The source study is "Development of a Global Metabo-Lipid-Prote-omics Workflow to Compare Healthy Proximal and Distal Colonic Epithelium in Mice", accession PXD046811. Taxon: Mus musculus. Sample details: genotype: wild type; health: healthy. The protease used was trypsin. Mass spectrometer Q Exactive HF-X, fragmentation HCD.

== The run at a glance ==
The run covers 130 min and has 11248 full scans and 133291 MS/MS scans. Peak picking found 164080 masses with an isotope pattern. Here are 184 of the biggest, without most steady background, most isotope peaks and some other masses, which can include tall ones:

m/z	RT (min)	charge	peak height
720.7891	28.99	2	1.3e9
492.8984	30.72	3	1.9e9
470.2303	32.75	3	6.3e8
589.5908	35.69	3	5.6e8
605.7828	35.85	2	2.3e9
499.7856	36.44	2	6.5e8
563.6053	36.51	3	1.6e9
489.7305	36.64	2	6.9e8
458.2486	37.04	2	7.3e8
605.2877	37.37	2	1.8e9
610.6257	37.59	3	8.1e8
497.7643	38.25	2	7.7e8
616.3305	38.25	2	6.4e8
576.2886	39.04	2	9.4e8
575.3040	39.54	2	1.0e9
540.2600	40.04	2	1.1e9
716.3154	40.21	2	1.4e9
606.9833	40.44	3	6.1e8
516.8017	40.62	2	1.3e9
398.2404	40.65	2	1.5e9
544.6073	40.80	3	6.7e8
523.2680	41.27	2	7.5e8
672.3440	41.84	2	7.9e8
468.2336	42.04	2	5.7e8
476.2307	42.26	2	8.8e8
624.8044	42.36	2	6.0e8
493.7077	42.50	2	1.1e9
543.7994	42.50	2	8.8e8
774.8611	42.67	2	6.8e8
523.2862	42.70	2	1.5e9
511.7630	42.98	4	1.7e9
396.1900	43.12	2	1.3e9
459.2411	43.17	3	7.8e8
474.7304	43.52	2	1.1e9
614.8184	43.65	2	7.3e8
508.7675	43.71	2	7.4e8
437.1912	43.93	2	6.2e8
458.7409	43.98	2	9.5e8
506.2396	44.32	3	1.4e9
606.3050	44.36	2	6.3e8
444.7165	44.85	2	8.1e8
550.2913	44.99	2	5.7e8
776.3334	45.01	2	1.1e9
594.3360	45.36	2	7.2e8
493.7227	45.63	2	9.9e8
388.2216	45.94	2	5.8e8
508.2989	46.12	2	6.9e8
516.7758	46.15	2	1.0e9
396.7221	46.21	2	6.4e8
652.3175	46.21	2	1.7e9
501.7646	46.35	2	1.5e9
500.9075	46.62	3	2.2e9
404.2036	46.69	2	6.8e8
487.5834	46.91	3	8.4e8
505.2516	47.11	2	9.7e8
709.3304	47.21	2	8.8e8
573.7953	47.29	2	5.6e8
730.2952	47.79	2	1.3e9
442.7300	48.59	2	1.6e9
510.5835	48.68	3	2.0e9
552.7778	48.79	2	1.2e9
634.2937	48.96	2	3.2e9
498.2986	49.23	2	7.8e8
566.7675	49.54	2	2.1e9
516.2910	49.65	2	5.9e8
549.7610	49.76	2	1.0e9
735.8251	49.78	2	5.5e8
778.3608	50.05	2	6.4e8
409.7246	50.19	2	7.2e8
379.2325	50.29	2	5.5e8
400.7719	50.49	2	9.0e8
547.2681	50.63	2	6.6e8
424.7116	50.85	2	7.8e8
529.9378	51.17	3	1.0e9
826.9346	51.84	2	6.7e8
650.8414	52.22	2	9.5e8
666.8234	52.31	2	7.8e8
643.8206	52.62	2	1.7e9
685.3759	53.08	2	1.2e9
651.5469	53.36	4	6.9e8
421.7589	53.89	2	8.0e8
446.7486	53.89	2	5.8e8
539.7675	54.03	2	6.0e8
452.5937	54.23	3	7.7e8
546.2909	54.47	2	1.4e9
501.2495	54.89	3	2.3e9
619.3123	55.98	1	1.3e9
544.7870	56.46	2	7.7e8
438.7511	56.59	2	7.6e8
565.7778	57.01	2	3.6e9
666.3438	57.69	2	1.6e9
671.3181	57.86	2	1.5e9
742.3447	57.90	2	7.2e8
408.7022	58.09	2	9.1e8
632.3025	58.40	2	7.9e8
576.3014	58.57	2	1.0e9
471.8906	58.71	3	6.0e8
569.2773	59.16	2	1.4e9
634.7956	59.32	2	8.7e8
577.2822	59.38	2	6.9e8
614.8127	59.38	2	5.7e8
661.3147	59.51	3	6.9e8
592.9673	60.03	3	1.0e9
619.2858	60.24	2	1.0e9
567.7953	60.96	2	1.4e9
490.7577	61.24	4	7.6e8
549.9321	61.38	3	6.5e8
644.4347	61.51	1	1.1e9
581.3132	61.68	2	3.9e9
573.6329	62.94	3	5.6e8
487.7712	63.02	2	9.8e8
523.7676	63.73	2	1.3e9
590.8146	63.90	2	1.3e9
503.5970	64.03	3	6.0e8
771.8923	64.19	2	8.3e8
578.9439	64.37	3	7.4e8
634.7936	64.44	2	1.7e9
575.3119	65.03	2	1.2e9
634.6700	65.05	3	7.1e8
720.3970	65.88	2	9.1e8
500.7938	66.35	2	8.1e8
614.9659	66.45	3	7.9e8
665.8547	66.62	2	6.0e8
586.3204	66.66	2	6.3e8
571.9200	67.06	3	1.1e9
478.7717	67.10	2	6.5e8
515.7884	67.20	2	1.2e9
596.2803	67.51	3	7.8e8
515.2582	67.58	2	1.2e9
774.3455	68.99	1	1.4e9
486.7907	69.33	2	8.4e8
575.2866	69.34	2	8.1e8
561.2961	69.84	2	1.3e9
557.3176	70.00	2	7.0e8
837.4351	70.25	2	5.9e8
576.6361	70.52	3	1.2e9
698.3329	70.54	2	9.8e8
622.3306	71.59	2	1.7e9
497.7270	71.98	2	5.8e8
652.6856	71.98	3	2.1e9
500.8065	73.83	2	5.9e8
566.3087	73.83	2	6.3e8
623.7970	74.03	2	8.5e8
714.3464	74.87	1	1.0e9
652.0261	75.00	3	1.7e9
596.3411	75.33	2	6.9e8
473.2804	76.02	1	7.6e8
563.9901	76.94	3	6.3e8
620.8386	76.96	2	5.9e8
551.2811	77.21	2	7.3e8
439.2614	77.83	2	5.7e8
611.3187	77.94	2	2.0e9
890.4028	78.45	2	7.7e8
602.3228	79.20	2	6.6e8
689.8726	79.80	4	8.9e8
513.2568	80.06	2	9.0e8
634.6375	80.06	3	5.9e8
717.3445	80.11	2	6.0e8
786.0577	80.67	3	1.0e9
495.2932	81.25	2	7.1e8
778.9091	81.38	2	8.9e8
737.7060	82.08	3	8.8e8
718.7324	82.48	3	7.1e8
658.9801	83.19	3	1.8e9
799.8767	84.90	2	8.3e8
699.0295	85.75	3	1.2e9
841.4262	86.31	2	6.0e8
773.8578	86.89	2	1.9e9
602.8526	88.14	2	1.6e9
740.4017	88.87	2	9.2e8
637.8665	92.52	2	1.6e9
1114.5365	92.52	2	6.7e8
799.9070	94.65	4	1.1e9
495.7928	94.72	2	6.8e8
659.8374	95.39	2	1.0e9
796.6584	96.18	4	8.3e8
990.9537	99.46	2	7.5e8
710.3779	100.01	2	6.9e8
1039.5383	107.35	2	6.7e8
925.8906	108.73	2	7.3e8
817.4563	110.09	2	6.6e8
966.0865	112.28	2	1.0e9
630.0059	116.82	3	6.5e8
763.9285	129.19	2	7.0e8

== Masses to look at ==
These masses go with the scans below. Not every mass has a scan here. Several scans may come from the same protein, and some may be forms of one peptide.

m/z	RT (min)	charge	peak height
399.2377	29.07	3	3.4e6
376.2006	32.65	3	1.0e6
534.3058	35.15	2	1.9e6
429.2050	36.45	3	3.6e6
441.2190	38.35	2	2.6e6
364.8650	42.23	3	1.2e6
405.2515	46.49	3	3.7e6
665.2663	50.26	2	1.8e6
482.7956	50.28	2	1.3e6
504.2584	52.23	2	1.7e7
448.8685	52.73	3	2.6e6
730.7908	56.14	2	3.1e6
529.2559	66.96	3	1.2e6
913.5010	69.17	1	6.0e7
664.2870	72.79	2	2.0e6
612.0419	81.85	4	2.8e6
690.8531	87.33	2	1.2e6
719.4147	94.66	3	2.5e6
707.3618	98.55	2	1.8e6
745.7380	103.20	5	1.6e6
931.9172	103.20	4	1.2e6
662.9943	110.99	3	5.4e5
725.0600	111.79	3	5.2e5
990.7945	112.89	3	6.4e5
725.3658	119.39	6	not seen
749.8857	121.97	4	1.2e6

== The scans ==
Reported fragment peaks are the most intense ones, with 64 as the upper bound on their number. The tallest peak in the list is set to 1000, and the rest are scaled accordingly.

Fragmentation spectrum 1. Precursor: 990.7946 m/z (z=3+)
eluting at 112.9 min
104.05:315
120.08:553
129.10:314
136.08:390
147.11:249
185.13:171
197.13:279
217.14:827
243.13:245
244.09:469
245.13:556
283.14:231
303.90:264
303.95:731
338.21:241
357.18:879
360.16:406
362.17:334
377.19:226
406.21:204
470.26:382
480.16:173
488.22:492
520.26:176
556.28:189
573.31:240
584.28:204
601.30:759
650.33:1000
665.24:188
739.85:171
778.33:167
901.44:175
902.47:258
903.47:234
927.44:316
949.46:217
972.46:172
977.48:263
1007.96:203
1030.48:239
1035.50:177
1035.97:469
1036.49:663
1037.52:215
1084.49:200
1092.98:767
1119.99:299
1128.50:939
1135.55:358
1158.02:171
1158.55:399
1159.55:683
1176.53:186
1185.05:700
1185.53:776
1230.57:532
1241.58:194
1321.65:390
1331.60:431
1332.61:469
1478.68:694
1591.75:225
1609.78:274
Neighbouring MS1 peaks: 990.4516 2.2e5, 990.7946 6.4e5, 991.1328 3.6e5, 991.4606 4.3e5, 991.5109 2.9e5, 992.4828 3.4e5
Fragment matches: 147.11 = y1 +K, 406.21 = y3 +C[Carbamidomethyl]V, 650.33 = y5 +PF, 901.44 = y7 +NH, 1030.48 = y8 +E, 1230.57 = y10 +AE, 1331.60 = y11 +T, 1478.68 = y12 +F, 739.85 = y12 2+, 1591.75 = y13 +I, 927.44 = y15 2+ +FD, 1035.97 = y17 2+ +GC[Carbamidomethyl], 1092.98 = y18 2+ +N, 1128.50 = y19 2+ +A, 1185.05 = y20 2+ +L, 1241.58 = y21 2+ +L, 245.13 = b2 +ML, 360.16 = b3 +D, 488.22 = b4 +Q, 601.30 = b5 +L, 129.10 = y1-H2O, 1119.99 = y19-NH3 2+, 1176.53 = y20-NH3 2+, 584.28 = b5-NH3, 217.14 = a2, 573.31 = a5, 185.13 = int LA, 244.09 = int DQ, 357.18 = int LDQ, 470.26 = int LDQL, 480.16 = int GC[Carbamidomethyl]FD, 104.05 = imm M, 120.08 = imm F, 1332.61 = y11 M+1
Likeliest peptide: MLDQLLANGC[Carbamidomethyl]FDIFTAEENHPFC[Carbamidomethyl]VK picked at isotope +1 - 0.99
Protein: Tubulin-specific chaperone D (Tbcd, Q8BYA0)

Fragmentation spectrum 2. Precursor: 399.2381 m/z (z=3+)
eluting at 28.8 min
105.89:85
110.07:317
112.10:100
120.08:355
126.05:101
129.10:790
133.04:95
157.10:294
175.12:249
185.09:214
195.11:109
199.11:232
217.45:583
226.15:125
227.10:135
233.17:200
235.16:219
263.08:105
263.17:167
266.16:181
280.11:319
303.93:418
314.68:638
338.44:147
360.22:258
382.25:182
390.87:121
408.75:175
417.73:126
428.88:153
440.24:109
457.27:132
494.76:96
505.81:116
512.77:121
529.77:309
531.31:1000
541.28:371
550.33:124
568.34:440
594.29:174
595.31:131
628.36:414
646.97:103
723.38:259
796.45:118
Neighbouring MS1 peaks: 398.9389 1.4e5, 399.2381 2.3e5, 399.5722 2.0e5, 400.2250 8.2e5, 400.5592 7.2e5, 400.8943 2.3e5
Fragment matches: 175.12 = y1 +R, 531.31 = y4 +PMK, 266.16 = y4 2+, 628.36 = y5 +P, 314.68 = y5 2+, 796.45 = y7 +PA, 568.34 = b6, 440.24 = y8-H2O 2+, 382.25 = b4-H2O, 550.33 = b6-H2O
Likeliest peptide: KAVTPAPPMKR - 0.90
Protein: NADH dehydrogenase [ubiquinone] 1 alpha subcomplex subunit 7 (Ndufa7, Q9Z1P6)

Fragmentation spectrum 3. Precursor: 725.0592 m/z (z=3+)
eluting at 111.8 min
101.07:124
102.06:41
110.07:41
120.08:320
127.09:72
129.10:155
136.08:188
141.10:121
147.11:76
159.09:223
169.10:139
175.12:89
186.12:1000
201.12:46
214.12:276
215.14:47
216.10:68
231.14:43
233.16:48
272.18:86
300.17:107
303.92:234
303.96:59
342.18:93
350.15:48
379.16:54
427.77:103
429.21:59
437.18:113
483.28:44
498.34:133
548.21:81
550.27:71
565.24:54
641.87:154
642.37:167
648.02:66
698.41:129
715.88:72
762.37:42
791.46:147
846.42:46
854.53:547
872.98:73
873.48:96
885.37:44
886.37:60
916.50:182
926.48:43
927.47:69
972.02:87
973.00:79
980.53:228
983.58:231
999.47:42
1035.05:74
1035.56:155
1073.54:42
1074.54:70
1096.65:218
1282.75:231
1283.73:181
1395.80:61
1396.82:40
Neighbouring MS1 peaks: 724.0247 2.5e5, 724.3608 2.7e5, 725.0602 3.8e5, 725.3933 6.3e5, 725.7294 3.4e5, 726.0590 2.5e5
Fragment matches: 175.12 = y1 +R, 498.34 = y4 +PII, 854.53 = y7 +PMK, 427.77 = y7 2+, 983.58 = y8 +E, 1096.65 = y9 +L, 1282.75 = y10 +W, 641.87 = y10 2+, 698.41 = y11 2+ +I, 791.46 = y12 2+ +W, 872.98 = y13 2+ +Y, 916.50 = y14 2+ +S, 980.53 = y15 2+ +Q, 214.12 = b2 +NV, 342.18 = b3 +Q, 429.21 = b4 +S, 483.28 = y8-H2O 2+, 972.02 = y15-NH3 2+, 186.12 = a2, 216.10 = int QS, 272.18 = int WI-CO, 300.17 = int WI, 350.15 = int YW, 379.16 = int QSY, 550.27 = int SYWI, 565.24 = int QSYW, 101.07 = imm Q, 102.06 = imm E, 136.08 = imm Y, 159.09 = imm W, 642.37 = y10 2+ M+1, 873.48 = y13 2+ M+1
Likeliest peptide: NVQSYWIWLEPMKPIIR - 0.99
Protein: FERM, ARHGEF and pleckstrin domain-containing protein 2 (Farp2, Q91VS8)

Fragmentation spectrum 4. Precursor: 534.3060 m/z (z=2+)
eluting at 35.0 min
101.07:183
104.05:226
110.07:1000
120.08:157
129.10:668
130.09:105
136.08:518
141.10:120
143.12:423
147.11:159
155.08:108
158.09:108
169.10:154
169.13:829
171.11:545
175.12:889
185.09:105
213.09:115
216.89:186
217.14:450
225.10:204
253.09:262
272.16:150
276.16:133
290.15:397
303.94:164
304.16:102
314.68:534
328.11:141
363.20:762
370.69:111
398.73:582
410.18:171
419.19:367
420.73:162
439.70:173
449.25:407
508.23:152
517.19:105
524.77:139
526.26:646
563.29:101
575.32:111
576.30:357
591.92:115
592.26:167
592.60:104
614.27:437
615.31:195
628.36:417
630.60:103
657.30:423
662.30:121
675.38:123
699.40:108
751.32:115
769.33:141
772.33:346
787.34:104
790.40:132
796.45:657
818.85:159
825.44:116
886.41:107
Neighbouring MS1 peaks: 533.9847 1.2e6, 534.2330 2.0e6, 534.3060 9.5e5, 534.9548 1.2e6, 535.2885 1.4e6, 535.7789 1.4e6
Compared with scan 2, this peptide measures about 128.10 Da lighter. Shared peaks include scan 2's y1, y5, y5 2+ and y7.
Fragment matches: 175.12 = y1 +R, 628.36 = y5, 314.68 = y5 2+, 699.40 = y6 +A, 796.45 = y7 +P, 398.73 = y7 2+, 449.25 = y8 2+ +T, 171.11 = b2 +AV, 272.16 = b3 +T, 158.09 = y1-NH3, 143.12 = a2, 104.05 = imm M
Likeliest peptide: AVTPAPPMKR - 0.99
Protein: NADH dehydrogenase [ubiquinone] 1 alpha subcomplex subunit 7 (Ndufa7, Q9Z1P6)
Probably mixed in: LMDHGQSHPDDKDMYSTR (4+), giving 363.20 = y3, 526.26 = y4, 657.30 = y5, 769.33 = b7, 772.33 = y6

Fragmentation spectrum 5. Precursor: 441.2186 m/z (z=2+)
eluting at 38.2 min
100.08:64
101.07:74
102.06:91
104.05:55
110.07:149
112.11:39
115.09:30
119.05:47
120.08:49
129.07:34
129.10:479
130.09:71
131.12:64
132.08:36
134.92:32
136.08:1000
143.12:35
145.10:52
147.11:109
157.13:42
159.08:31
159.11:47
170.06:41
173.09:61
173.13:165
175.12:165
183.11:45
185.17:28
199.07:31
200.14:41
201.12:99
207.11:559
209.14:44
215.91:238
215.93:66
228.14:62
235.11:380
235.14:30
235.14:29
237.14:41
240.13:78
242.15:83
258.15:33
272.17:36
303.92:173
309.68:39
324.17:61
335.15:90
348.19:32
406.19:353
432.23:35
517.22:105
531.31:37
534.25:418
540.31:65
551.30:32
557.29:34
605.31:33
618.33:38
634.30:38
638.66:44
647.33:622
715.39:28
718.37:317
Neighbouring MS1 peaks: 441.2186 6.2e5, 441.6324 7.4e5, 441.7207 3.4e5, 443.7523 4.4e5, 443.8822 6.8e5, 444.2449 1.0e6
Fragment matches: 175.12 = y1 +R, 335.15 = y2 +C[Carbamidomethyl], 406.19 = y3 +A, 534.25 = y4 +Q, 647.33 = y5 +L, 324.17 = y5 2+, 718.37 = y6 +A, 235.11 = b2 +YA, 348.19 = b3 +L, 517.22 = y4-NH3, 207.11 = a2, 242.15 = int LQ, 101.07 = imm Q, 136.08 = imm Y
Likeliest peptide: YALQAC[Carbamidomethyl]R - 0.99
Protein: Macrophage mannose receptor 1 (Mrc1, Q61830)

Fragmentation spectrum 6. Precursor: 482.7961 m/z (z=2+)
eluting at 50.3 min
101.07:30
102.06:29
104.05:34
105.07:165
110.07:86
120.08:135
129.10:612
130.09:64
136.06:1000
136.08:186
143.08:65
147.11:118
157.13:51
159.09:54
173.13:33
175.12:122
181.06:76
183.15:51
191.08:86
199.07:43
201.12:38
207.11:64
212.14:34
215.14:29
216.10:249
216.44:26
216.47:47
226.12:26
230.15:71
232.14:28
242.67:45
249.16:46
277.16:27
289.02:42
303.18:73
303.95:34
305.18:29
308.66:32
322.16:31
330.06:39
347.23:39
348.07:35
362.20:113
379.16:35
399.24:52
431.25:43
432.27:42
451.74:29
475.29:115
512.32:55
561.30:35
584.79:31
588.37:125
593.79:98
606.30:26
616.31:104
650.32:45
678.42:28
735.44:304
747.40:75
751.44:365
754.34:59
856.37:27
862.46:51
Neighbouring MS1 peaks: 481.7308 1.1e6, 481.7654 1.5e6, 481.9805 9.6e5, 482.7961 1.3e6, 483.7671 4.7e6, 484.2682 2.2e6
Fragment matches: 147.11 = y1 +K, 347.23 = y3 +TV, 678.42 = y6 +FAI, 735.44 = y7 +G, 432.27 = y8 2+ +K, 230.15 = b2 +TK, 129.10 = y1-H2O, 130.09 = y1-NH3, 212.14 = b2-H2O, 120.08 = imm F
Likeliest peptide: TKGFAITVK - 0.90
Protein: 1-acyl-sn-glycerol-3-phosphate acyltransferase delta (Agpat4, Q8K4X7)
Probably mixed in: SQYLLGGTK (2+), giving 216.10 = b2, 305.18 = y3, 362.20 = y4, 379.16 = b3, 475.29 = y5, 588.37 = y6, 751.44 = y7

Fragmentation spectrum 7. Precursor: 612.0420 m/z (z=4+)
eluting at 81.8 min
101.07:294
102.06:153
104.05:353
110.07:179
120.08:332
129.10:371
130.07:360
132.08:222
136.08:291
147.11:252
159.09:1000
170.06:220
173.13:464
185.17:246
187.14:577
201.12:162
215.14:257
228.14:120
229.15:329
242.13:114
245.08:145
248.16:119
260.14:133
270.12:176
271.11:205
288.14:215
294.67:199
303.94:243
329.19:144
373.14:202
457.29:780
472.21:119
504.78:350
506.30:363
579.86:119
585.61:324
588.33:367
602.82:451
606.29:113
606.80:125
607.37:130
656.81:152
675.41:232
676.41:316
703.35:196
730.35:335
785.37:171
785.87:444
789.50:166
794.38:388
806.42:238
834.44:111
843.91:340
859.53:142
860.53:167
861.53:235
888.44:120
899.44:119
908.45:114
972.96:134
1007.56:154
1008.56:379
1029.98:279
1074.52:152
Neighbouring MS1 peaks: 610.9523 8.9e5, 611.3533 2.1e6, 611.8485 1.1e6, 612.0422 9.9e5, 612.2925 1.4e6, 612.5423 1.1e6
Fragment matches: 147.11 = y1 +K, 457.29 = y4 +PGR, 229.15 = y4 2+, 588.33 = y5 +M, 294.67 = y5 2+, 703.35 = y6 +D, 888.44 = y8 +NA, 1074.52 = y9 +W, 606.29 = y10 2+ +H, 656.81 = y11 2+ +T, 730.35 = y12 2+ +F, 794.38 = y13 2+ +Q, 843.91 = y14 2+ +V, 1029.98 = y17 2+ +DEQ, 288.14 = b2 +WT, 129.10 = y1-H2O, 785.37 = y13-H2O 2+, 785.87 = y13-NH3 2+, 899.44 = y15-NH3 2+, 270.12 = b2-H2O, 260.14 = a2, 173.13 = int TV-CO, 201.12 = int TV, 228.14 = int QV, 245.08 = int DE, 373.14 = int DEQ, 472.21 = int VDEQ, 101.07 = imm Q, 102.06 = imm E, 104.05 = imm M, 110.07 = imm H, 120.08 = imm F, 159.09 = imm W, 606.80 = y10 2+ M+1
Likeliest peptide: WTVDEQVQFTHWNADMPGRK - 0.99
Protein: Macrophage mannose receptor 1 (Mrc1, Q61830)

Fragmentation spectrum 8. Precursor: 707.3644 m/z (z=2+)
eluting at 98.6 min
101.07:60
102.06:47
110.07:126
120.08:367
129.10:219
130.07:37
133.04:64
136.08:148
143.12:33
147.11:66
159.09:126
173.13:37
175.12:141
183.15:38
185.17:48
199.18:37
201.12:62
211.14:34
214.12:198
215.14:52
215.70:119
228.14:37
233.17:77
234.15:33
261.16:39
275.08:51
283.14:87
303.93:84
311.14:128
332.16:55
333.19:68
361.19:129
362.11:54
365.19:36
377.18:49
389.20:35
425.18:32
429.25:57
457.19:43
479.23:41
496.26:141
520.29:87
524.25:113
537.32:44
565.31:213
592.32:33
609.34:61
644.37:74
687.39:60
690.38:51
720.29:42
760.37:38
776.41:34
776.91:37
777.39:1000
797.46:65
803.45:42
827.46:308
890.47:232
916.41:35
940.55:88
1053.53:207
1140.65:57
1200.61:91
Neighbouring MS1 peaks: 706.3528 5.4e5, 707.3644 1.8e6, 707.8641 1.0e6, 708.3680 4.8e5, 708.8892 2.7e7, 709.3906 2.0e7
Fragment matches: 175.12 = y1 +R, 565.31 = y4 +YLN, 777.39 = y6 +PD, 389.20 = y6 2+, 890.47 = y7 +I, 1053.53 = y8 +Y, 1200.61 = y9 +F, 214.12 = b3 +GGV, 361.19 = b4 +F, 524.25 = b5 +Y, 760.37 = y6-NH3, 333.19 = a4, 496.26 = a5, 183.15 = int IP-CO, 211.14 = int IP, 228.14 = int LN, 283.14 = int FY-CO, 311.14 = int FY, 120.08 = imm F, 136.08 = imm Y
Likeliest peptide: GGVFYIPDYLNR - 0.99
Protein: 5'-AMP-activated protein kinase catalytic subunit alpha-2 (Prkaa2, Q8BRK8)

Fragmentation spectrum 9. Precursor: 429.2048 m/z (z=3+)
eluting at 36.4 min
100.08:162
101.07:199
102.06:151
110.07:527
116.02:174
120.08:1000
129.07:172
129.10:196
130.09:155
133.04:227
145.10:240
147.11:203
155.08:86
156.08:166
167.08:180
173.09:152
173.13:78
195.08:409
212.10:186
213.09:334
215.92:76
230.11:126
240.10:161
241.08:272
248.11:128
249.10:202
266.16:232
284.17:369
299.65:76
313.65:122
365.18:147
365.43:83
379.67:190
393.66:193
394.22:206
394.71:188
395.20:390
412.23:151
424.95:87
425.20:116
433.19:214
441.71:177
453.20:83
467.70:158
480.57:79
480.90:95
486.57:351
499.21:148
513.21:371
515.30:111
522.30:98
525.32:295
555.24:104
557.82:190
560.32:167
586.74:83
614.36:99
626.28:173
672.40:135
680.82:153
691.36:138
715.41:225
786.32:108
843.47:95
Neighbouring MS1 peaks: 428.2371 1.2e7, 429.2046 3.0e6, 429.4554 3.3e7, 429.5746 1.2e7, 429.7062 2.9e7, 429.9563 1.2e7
Fragment matches: 147.11 = y1 +K, 379.67 = b7 2+, 453.20 = b8 2+ +F, 129.10 = y1-H2O, 130.09 = y1-NH3, 626.28 = b6-NH3, 313.65 = b6-NH3 2+, 120.08 = imm F
Likeliest peptide: ADKVNDDFYAK - 0.55 or KYPEAAAC[Carbamidomethyl]YGR - 0.05 or another sequence or form - 0.40
The evidence is split between these peptides.
Protein: Protein shisa-9 (Shisa9, Q9CZN4), if the peptide is right

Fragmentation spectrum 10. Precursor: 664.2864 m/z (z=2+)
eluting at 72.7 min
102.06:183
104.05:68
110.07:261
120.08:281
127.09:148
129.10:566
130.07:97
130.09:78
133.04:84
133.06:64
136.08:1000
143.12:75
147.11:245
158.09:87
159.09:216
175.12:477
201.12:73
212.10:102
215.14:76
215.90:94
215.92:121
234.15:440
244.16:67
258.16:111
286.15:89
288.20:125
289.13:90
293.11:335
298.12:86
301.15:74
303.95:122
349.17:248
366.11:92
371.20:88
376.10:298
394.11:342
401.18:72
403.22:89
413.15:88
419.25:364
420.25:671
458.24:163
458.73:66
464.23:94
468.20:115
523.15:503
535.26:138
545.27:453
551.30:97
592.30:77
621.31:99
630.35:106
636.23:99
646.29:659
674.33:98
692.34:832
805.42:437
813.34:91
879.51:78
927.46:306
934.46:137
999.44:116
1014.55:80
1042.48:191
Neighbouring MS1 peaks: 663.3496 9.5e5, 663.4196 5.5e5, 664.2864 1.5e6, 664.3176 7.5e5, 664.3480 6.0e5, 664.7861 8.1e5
Fragment matches: 147.11 = y1 +K, 234.15 = y2 +S, 371.20 = y3 +H, 458.24 = y4 +S, 545.27 = y5 +S, 692.34 = y6 +F, 805.42 = y7 +L, 403.22 = y7 2+, 934.46 = y8 +E, 394.11 = b3 +C[Pyro-carbamidomethyl]SY, 523.15 = b4 +E, 636.23 = b5 +L, 129.10 = y1-H2O, 130.09 = y1-NH3, 674.33 = y6-H2O, 458.73 = y8-H2O 2+, 376.10 = b3-H2O, 366.11 = a3, 293.11 = int YE, 102.06 = imm E, 110.07 = imm H, 120.08 = imm F, 136.08 = imm Y
Likeliest peptide: C[Pyro-carbamidomethyl]SYELFSSHSK - 0.70 or another sequence or form - 0.30
Protein: Methionine-R-sulfoxide reductase B1 (Msrb1, Q9JLC3), if the peptide is right

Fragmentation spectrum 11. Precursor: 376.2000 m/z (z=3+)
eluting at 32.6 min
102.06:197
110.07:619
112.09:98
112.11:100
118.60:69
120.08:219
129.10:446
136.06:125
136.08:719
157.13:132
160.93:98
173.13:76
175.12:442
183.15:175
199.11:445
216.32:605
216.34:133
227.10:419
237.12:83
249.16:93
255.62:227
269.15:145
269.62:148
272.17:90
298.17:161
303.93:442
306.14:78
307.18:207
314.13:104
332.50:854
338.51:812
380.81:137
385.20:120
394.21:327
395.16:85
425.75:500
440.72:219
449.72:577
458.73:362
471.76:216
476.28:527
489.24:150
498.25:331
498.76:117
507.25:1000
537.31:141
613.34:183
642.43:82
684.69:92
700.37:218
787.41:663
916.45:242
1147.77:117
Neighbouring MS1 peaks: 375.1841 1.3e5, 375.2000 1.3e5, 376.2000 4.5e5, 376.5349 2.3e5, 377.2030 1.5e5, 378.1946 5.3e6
Fragment matches: 175.12 = y1 +R, 476.28 = y4 +TSL, 613.34 = y5 +H, 307.18 = y5 2+, 700.37 = y6 +S, 787.41 = y7 +S, 394.21 = y7 2+, 916.45 = y8 +E, 458.73 = y8 2+, 507.25 = y9 2+ +P, 338.51 = y9 3+, 298.17 = y5-H2O 2+, 385.20 = y7-H2O 2+, 449.72 = y8-H2O 2+, 498.25 = y9-H2O 2+, 183.15 = a2, 199.11 = int PE-CO, 227.10 = int PE, 102.06 = imm E, 110.07 = imm H, 112.09 = imm R-NH3
Likeliest peptide: LPESSHTSLR - 0.99
Protein: Tubulin-specific chaperone D (Tbcd, Q8BYA0)

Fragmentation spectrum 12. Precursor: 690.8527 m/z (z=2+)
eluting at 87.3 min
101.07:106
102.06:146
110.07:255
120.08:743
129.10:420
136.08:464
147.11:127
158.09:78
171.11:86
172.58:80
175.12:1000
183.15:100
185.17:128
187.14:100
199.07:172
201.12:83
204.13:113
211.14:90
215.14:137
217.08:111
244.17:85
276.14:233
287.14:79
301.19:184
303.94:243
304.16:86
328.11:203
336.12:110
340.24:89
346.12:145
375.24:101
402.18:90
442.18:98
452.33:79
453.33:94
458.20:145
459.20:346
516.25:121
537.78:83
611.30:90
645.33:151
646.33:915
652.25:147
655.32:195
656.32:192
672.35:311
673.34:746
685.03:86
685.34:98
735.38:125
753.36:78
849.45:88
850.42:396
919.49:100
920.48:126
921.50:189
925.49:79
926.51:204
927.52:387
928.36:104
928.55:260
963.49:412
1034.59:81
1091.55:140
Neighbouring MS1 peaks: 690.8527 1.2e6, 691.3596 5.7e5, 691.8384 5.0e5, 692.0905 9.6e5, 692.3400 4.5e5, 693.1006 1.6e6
Fragment matches: 175.12 = y1 +R, 375.24 = y3 +LS, 735.38 = y6 +C[Carbamidomethyl]SI, 850.42 = y7 +D, 963.49 = y8 +L, 1091.55 = y9 +Q, 655.32 = y11 2+ +AF, 158.09 = y1-NH3, 611.30 = y10-NH3 2+, 646.33 = y11-H2O 2+, 101.07 = imm Q, 120.08 = imm F
Likeliest peptide: AAFQLDC[Carbamidomethyl]SILSR - 0.99
Protein: Immunoglobulin superfamily member 3 (Igsf3, Q6ZQA6)

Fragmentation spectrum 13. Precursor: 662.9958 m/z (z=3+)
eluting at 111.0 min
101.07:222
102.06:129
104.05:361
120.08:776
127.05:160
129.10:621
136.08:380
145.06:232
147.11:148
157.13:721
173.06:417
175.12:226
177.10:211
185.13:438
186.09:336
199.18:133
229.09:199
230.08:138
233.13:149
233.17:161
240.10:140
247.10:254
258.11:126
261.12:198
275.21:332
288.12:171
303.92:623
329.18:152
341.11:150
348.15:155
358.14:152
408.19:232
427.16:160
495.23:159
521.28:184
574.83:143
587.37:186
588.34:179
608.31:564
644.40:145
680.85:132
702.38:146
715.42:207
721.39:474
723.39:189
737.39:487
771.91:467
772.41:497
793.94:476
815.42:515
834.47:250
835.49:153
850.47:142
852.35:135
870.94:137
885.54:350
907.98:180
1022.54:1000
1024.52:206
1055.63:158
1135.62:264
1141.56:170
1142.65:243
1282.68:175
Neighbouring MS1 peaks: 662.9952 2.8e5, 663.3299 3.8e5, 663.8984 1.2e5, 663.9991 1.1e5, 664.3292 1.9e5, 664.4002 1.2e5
Fragment matches: 147.11 = y1 +K, 275.21 = y2 +K, 521.28 = y4 +MD, 608.31 = y5 +S, 721.39 = y6 +I, 834.47 = y7 +L, 1022.54 = y9 +GM, 1135.62 = y10 +I, 1282.68 = y11 +F, 723.39 = y12 2+ +Y, 771.91 = y13 2+ +P, 815.42 = y14 2+ +S, 173.06 = b2 +N[Deamidated]G, 230.08 = b3 +G, 358.14 = b4 +Q, 852.35 = b8, 129.10 = y1-H2O, 870.94 = y15-NH3 2+, 341.11 = b4-NH3, 427.16 = b5-H2O, 145.06 = a2, 186.09 = int GQ, 233.13 = int PY-CO, 261.12 = int PY, 348.15 = int SPY, 408.19 = int PYF, 495.23 = int SPYF, 101.07 = imm Q, 104.05 = imm M, 120.08 = imm F, 136.08 = imm Y, 772.41 = y13 2+ M+1
Likeliest peptide: N[Deamidated]GGQSPYFIGMLISMDKK - 0.95
Protein: Macrophage mannose receptor 1 (Mrc1, Q61830)

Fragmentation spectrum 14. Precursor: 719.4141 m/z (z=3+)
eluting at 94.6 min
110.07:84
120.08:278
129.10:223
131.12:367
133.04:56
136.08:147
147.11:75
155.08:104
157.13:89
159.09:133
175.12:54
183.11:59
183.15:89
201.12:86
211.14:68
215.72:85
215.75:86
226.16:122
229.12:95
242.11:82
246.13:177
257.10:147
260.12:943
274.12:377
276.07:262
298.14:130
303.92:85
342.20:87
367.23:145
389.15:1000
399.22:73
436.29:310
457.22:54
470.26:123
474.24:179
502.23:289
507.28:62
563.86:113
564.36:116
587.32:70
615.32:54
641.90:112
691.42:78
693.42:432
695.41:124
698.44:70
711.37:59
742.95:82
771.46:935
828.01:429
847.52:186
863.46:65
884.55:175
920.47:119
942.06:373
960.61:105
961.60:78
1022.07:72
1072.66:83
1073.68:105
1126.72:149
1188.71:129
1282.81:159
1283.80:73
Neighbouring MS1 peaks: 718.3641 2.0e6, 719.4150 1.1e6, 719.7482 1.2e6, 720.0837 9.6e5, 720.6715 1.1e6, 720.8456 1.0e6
Fragment matches: 260.12 = y3 +PGS, 470.26 = y5 +PI, 695.41 = y7 +PK, 693.42 = y13 2+, 742.95 = y14 2+ +V, 771.46 = y15 2+ +G, 828.01 = y16 2+ +L, 884.55 = y17 2+ +L, 942.06 = y18 2+ +D, 1022.07 = y19 2+ +C[Carbamidomethyl], 274.12 = b2 +LC[Carbamidomethyl], 389.15 = b3 +D, 502.23 = b4 +L, 615.32 = b5 +L, 242.11 = y3-H2O, 246.13 = a2, 474.24 = a4, 587.32 = a5, 155.08 = int PG, 183.15 = int PI-CO, 201.12 = int DL-CO, 211.14 = int PI, 226.16 = int PK, 229.12 = int DL, 276.07 = int C[Carbamidomethyl]D, 342.20 = int DLL, 367.23 = int LGVP, 399.22 = int DLLG, 436.29 = int PKPI, 691.42 = int PRPQLV, 133.04 = imm C(cam)
Likeliest peptide: LC[Carbamidomethyl]DLLGVPRPQLVPKPIPGS - 0.99
Protein: Tubulin-specific chaperone D (Tbcd, Q8BYA0)

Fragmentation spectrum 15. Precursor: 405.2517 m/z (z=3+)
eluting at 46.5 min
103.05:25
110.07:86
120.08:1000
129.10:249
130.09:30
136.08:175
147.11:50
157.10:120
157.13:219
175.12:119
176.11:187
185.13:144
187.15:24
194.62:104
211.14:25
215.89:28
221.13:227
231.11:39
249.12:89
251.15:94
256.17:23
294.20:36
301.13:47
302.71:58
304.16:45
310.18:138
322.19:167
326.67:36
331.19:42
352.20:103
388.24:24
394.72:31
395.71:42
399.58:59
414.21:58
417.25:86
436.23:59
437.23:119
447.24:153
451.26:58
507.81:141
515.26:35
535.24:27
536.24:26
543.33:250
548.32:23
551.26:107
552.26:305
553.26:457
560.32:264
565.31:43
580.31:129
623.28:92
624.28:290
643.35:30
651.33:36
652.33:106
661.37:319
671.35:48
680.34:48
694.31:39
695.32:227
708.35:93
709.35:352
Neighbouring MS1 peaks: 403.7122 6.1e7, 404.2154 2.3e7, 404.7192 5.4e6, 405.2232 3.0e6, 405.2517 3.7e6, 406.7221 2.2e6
Fragment matches: 175.12 = y1 +R, 388.24 = y3 +GR, 194.62 = y3 2+, 394.72 = y7 2+, 451.26 = y8 2+ +L, 507.81 = y9 2+ +L, 543.33 = y10 2+ +A, 399.58 = prec-NH3 3+
Likeliest peptide: KALLTLADGRR - 0.90
Protein: Annexin A3 (Anxa3, O35639)

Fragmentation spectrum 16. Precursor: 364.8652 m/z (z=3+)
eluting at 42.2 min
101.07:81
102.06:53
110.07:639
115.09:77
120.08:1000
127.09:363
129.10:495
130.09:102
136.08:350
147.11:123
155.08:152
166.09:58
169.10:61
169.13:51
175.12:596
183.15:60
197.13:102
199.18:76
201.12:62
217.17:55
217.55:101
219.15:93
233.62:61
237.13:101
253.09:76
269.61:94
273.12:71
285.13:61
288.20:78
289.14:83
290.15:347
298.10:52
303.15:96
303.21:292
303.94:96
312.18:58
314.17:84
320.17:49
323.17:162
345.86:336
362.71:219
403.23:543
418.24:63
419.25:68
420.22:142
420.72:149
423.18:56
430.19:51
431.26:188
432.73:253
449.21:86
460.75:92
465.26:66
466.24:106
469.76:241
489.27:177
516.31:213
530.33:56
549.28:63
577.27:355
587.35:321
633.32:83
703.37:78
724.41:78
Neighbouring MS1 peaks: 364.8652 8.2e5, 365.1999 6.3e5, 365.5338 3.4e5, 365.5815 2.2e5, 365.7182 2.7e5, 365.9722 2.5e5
Fragment matches: 175.12 = y1 +R, 290.15 = y2 +D, 403.23 = y3 +L, 465.26 = y7 2+, 320.17 = b2 +YR, 449.21 = b3 +E, 577.27 = b4 +Q, 289.14 = b4 2+, 273.12 = y2-NH3, 303.15 = b2-NH3, 549.28 = a4, 101.07 = imm Q, 102.06 = imm E, 136.08 = imm Y
Likeliest peptide: YREQLLDR - 0.99
Protein: Charged multivesicular body protein 6 (Chmp6, P0C0A3)

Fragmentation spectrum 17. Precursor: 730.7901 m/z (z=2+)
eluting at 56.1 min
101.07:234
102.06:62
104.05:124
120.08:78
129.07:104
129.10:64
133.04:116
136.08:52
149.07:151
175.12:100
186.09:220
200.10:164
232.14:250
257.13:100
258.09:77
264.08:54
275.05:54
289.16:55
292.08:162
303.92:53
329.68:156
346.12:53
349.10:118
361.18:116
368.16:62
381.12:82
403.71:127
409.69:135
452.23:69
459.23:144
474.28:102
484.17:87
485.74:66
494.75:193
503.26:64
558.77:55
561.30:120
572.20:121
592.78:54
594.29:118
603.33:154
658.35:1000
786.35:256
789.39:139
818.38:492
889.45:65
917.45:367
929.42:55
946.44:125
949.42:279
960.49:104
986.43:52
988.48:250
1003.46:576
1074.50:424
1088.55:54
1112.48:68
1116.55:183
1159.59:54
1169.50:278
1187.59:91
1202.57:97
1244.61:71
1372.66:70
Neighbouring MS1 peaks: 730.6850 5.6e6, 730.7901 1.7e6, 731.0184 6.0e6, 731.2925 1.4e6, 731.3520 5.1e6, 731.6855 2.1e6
Fragment matches: 175.12 = y1 +R, 232.14 = y2 +G, 289.16 = y3 +G, 452.23 = y4 +Y, 786.35 = y7 +GNY, 949.42 = y8 +Y, 1112.48 = y9 +Y, 1169.50 = y10 +G, 292.08 = b2 +MC[Carbamidomethyl], 349.10 = b3 +G, 264.08 = a2, 104.05 = imm M, 133.04 = imm C(cam), 136.08 = imm Y
Likeliest peptide: MC[Carbamidomethyl]GYYGNYYGGR - 0.99
Protein: Keratin-associated protein 6-5 (Krtap6-5, Q925H3) (or a close relative), a common contaminant
Probably mixed in: FRGLEEGQAQAGQC[Carbamidomethyl]PSLEGR (3+), giving 361.18 = y3, 561.30 = y5, 603.33 = b5, 658.35 = y6, 789.39 = b7, 818.38 = y7, 917.45 = b8, 946.44 = y8, 988.48 = b9, 1003.46 = y9, 1074.50 = y10, 1116.55 = b10, 1187.59 = b11, 1202.57 = y11, 1244.61 = b12, 1372.66 = b13

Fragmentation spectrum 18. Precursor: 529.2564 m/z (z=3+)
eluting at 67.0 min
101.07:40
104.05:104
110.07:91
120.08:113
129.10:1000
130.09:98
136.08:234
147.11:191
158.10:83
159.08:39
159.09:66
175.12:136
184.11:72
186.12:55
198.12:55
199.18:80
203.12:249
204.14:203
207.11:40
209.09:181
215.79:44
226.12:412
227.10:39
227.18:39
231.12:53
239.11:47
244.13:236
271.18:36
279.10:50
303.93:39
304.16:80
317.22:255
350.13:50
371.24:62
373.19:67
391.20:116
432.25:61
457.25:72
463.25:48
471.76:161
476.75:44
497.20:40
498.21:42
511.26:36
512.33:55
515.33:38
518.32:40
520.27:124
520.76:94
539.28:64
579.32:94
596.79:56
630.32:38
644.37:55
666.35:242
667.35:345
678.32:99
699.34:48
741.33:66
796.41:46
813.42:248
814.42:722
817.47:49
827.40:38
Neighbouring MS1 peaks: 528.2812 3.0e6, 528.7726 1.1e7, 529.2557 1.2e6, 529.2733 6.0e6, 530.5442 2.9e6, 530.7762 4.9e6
Fragment matches: 175.12 = y1 +R, 371.24 = y3 +PV, 186.12 = y3 2+, 817.47 = y7, 539.28 = y9 2+ +ME, 596.79 = y10 2+ +D, 231.12 = b2 +MV, 203.12 = a2, 104.05 = imm M, 120.08 = imm F, 136.08 = imm Y
Likeliest peptide: MVYDMENGKFPVR - 0.99
Protein: Nicastrin (Ncstn, P57716)
Probably mixed in: DKFSFDLGK (2+), giving 147.11 = y1, 204.14 = y2, 244.13 = b2, 317.22 = y3, 391.20 = b3, 432.25 = y4, 666.35 = y6, 813.42 = y7

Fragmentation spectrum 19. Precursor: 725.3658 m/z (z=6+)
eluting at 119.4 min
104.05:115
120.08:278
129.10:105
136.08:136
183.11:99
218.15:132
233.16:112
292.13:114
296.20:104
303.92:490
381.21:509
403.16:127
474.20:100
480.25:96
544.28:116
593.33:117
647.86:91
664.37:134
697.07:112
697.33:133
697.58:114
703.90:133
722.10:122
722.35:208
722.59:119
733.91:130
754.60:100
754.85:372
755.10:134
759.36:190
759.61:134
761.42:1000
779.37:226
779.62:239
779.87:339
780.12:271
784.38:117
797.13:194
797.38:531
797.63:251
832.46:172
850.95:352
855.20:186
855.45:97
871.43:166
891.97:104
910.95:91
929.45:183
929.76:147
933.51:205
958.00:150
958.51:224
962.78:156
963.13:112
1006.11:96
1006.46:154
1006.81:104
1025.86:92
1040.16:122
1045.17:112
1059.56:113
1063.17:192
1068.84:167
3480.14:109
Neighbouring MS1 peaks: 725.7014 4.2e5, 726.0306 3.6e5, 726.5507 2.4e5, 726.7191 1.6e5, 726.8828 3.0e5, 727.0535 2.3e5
Fragment matches: 218.15 = y2 +AK, 480.25 = y4 +FD, 593.33 = y5 +L, 664.37 = y6 +A, 761.42 = y7 +P, 381.21 = y7 2+, 832.46 = y8 +A, 933.51 = y9 +T, 403.16 = b3 +[Gln->pyro-Glu]-QYQ, 474.20 = b4 +A, 129.10 = y1-H2O, 544.28 = int PALFD, 104.05 = imm M, 120.08 = imm F, 136.08 = imm Y
Likeliest peptide: [Gln->pyro-Glu]-QYQAAYEQELKDDLKGDLSGHFEHVM[Oxidation]VALVTAPALFDAK - 0.60 or another sequence or form - 0.40
Protein: Annexin A3 (Anxa3, O35639), if the peptide is right

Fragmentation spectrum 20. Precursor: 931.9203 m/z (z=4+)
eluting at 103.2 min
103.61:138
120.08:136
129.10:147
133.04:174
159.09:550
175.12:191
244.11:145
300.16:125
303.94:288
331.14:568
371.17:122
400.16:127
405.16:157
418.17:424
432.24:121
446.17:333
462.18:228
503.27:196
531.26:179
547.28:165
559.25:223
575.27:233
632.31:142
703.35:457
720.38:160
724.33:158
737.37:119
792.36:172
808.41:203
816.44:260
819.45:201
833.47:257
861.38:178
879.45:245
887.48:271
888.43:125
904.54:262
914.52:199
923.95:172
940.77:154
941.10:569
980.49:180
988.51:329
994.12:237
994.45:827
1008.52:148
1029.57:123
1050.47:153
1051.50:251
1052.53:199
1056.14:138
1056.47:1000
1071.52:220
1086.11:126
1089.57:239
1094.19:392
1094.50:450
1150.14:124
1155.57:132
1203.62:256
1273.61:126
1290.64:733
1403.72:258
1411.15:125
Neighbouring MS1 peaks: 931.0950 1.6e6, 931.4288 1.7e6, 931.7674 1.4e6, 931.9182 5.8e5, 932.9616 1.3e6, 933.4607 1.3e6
Fragment matches: 175.12 = y1 +R, 724.33 = y6, 861.38 = y7 +H, 1071.52 = y9 +PL, 940.77 = y24 3+, 994.12 = y25 3+ +C[Carbamidomethyl], 1056.14 = y26 3+ +W, 446.17 = b4, 559.25 = b5 +L, 418.17 = a4, 531.26 = a5, 120.08 = imm F, 133.04 = imm C(cam), 159.09 = imm W
Likeliest peptide: SDGWLWC[Carbamidomethyl]GTTTDYDKDKLFGFC[Carbamidomethyl]PLHFEGSER - 0.90
Protein: Macrophage mannose receptor 1 (Mrc1, Q61830)

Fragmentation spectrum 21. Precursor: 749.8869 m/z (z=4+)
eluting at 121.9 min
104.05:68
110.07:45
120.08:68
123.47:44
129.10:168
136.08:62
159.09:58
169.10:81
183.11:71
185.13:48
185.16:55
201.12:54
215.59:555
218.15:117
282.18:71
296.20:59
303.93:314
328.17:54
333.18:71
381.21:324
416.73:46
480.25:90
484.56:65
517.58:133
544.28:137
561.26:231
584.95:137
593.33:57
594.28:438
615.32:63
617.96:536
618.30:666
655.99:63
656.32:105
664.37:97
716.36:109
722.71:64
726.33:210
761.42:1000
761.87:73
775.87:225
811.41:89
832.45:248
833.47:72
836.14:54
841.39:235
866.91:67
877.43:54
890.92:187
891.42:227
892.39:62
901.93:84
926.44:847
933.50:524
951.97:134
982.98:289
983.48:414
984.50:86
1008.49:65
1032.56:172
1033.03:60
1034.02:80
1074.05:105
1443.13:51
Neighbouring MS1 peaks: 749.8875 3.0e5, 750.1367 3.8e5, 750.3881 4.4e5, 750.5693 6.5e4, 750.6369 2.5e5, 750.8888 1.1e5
Fragment matches: 218.15 = y2 +AK, 333.18 = y3 +D, 480.25 = y4 +F, 593.33 = y5 +L, 664.37 = y6 +A, 761.42 = y7 +P, 381.21 = y7 2+, 832.45 = y8 +A, 416.73 = y8 2+, 933.50 = y9 +T, 726.33 = b13 2+, 484.56 = b13 3+, 775.87 = b14 2+ +V, 517.58 = b14 3+, 841.39 = b15 2+ +M, 561.26 = b15 3+, 890.92 = b16 2+ +V, 594.28 = b16 3+, 926.44 = b17 2+ +A, 617.96 = b17 3+, 982.98 = b18 2+ +L, 129.10 = y1-H2O, 201.12 = y2-NH3, 833.47 = y16-NH3 2+, 1074.05 = b20-H2O 2+, 169.10 = int AP, 185.13 = int AL, 282.18 = int PAL, 544.28 = int PALFD, 615.32 = int PALFDA, 104.05 = imm M, 110.07 = imm H, 120.08 = imm F, 618.30 = b17 3+ M+1, 891.42 = b16 2+ M+1, 983.48 = b18 2+ M+1
Likeliest peptide: DDLKGDLSGHFEHVMVALVTAPALFDAK - 0.99
Protein: Annexin A3 (Anxa3, O35639)

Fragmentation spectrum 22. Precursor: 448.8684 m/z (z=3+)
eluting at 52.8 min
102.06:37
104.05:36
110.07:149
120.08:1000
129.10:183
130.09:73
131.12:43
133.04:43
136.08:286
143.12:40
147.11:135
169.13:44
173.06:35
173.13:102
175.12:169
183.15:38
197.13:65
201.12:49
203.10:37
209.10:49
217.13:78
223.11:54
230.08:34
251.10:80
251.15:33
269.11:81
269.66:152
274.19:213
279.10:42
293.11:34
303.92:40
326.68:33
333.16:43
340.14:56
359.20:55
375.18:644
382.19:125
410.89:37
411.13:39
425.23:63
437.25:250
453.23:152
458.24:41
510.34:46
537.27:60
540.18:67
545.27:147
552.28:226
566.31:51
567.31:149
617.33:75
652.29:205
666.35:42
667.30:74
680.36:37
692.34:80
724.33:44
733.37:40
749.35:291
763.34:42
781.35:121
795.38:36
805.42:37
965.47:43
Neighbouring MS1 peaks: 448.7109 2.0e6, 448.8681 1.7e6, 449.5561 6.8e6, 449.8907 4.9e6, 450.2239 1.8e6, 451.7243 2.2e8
Fragment matches: 147.11 = y1 +K, 458.24 = y4 +SHS, 545.27 = y5 +S, 692.34 = y6 +F, 805.42 = y7 +L, 411.13 = b3 +C[Carbamidomethyl]SY, 540.18 = b4 +E, 129.10 = y1-H2O, 130.09 = y1-NH3, 133.04 = a1, 102.06 = imm E, 110.07 = imm H, 120.08 = imm F, 136.08 = imm Y
Likeliest peptide: C[Carbamidomethyl]SYELFSSHSK - 0.99
Protein: Methionine-R-sulfoxide reductase B1 (Msrb1, Q9JLC3)
Probably mixed in: LMHAIGGDDYVR (3+), giving 175.12 = y1, 274.19 = y2, 382.19 = b3, 437.25 = y3, 453.23 = b4, 552.28 = y4, 566.31 = b5, 667.30 = y5, 680.36 = b7, 724.33 = y6, 781.35 = y7, 795.38 = b8, 965.47 = y9

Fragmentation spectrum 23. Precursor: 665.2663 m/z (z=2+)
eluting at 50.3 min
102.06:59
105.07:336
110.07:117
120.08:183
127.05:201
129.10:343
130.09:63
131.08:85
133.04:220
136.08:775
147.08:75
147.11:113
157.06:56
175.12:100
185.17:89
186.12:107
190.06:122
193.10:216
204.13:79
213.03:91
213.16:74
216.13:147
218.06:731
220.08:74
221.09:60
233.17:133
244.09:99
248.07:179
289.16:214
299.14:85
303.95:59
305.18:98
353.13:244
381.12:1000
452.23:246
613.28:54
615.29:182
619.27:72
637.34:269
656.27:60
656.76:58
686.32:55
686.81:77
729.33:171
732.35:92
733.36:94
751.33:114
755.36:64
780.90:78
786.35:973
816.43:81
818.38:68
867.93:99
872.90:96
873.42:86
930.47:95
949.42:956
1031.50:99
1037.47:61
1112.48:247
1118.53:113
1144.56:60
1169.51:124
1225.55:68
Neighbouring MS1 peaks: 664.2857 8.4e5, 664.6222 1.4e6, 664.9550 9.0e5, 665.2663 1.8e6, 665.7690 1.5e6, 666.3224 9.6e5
Against scan 17, the neutral mass is about 131.05 Da lighter. Recurring here: scan 17's y1, y3, y4, y7, y8, y9 and y10. Shifted by that mass: that scan's b3 to 218.06 (b2 here).
Fragment matches: 175.12 = y1 +R, 289.16 = y3 +GG, 452.23 = y4 +Y, 615.29 = y5 +Y, 729.33 = y6 +N, 786.35 = y7 +G, 949.42 = y8 +Y, 1112.48 = y9 +Y, 1169.51 = y10 +G, 218.06 = b2 +C[Carbamidomethyl]G, 381.12 = b3 +Y, 133.04 = a1, 190.06 = a2, 353.13 = a3, 656.27 = prec-H2O 2+, 656.76 = prec-NH3 2+, 193.10 = int GY-CO, 221.09 = int GY, 136.08 = imm Y
Likeliest peptide: C[Carbamidomethyl]GYYGNYYGGR - 0.90
Protein: Keratin-associated protein 6-5 (Krtap6-5, Q925H3) (or a close relative), a common contaminant

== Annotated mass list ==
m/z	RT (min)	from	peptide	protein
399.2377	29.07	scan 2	KAVTPAPPMKR	Ndufa7
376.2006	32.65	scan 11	LPESSHTSLR	Tbcd
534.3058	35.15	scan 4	AVTPAPPMKR	Ndufa7
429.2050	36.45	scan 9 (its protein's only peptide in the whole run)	ADKVNDDFYAK (uncertain)	Shisa9, if the peptide is right (rests on one peptide)
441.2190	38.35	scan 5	YALQAC[Carbamidomethyl]R	Mrc1
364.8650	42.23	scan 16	YREQLLDR	Chmp6
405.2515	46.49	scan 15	KALLTLADGRR	Anxa3
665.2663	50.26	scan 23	C[Carbamidomethyl]GYYGNYYGGR	Krtap6-5 (or a close relative), a contaminant
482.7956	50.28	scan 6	TKGFAITVK	Agpat4
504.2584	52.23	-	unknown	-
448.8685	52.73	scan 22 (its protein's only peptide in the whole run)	C[Carbamidomethyl]SYELFSSHSK	Msrb1 (rests on one peptide)
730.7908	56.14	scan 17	MC[Carbamidomethyl]GYYGNYYGGR	Krtap6-5 (or a close relative), a contaminant
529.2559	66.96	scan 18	MVYDMENGKFPVR	Ncstn
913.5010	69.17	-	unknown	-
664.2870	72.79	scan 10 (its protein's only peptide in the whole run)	C[Pyro-carbamidomethyl]SYELFSSHSK (uncertain)	Msrb1, if the peptide is right (rests on one peptide)
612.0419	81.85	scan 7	WTVDEQVQFTHWNADMPGRK	Mrc1
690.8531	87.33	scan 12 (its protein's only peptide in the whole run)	AAFQLDC[Carbamidomethyl]SILSR	Igsf3 (rests on one peptide)
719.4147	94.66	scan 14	LC[Carbamidomethyl]DLLGVPRPQLVPKPIPGS	Tbcd
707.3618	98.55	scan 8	GGVFYIPDYLNR	Prkaa2
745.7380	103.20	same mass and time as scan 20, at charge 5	SDGWLWC[Carbamidomethyl]GTTTDYDKDKLFGFC[Carbamidomethyl]PLHFEGSER	Mrc1
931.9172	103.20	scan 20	SDGWLWC[Carbamidomethyl]GTTTDYDKDKLFGFC[Carbamidomethyl]PLHFEGSER	Mrc1
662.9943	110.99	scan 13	N[Deamidated]GGQSPYFIGMLISMDKK	Mrc1
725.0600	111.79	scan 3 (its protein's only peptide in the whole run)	NVQSYWIWLEPMKPIIR	Farp2 (rests on one peptide)
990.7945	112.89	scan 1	MLDQLLANGC[Carbamidomethyl]FDIFTAEENHPFC[Carbamidomethyl]VK picked at isotope +1	Tbcd
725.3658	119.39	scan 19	[Gln->pyro-Glu]-QYQAAYEQELKDDLKGDLSGHFEHVM[Oxidation]VALVTAPALFDAK (uncertain)	Anxa3, if the peptide is right
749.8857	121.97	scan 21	DDLKGDLSGHFEHVMVALVTAPALFDAK	Anxa3

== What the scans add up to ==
- Scans 1, 11 and 14: 3 peptides of Tubulin-specific chaperone D (Tbcd, Q8BYA0). These scans cover residues 285-294, 1049-1073 and 1177-1196 of its 1196 residues.
- Scans 2 and 4: 2 peptides of NADH dehydrogenase [ubiquinone] 1 alpha subcomplex subunit 7 (Ndufa7, Q9Z1P6). These scans cover residues 93-103 of its 113 residues.
- Scans 5, 7, 13 and 20: 4 peptides of Macrophage mannose receptor 1 (Mrc1, Q61830). These scans cover residues 188-218, 386-392, 578-597 and 854-871 of its 1456 residues.
- Scans 15 and 21: 2 peptides of Annexin A3 (Anxa3, O35639). These scans cover residues 70-97 and 154-164 of its 323 residues. Scan 19 may belong here too.
- Scans 17 and 23: 2 peptides of Keratin-associated protein 6-5 (Krtap6-5, Q925H3), a common contaminant. These scans cover residues 1-12 of its 78 residues.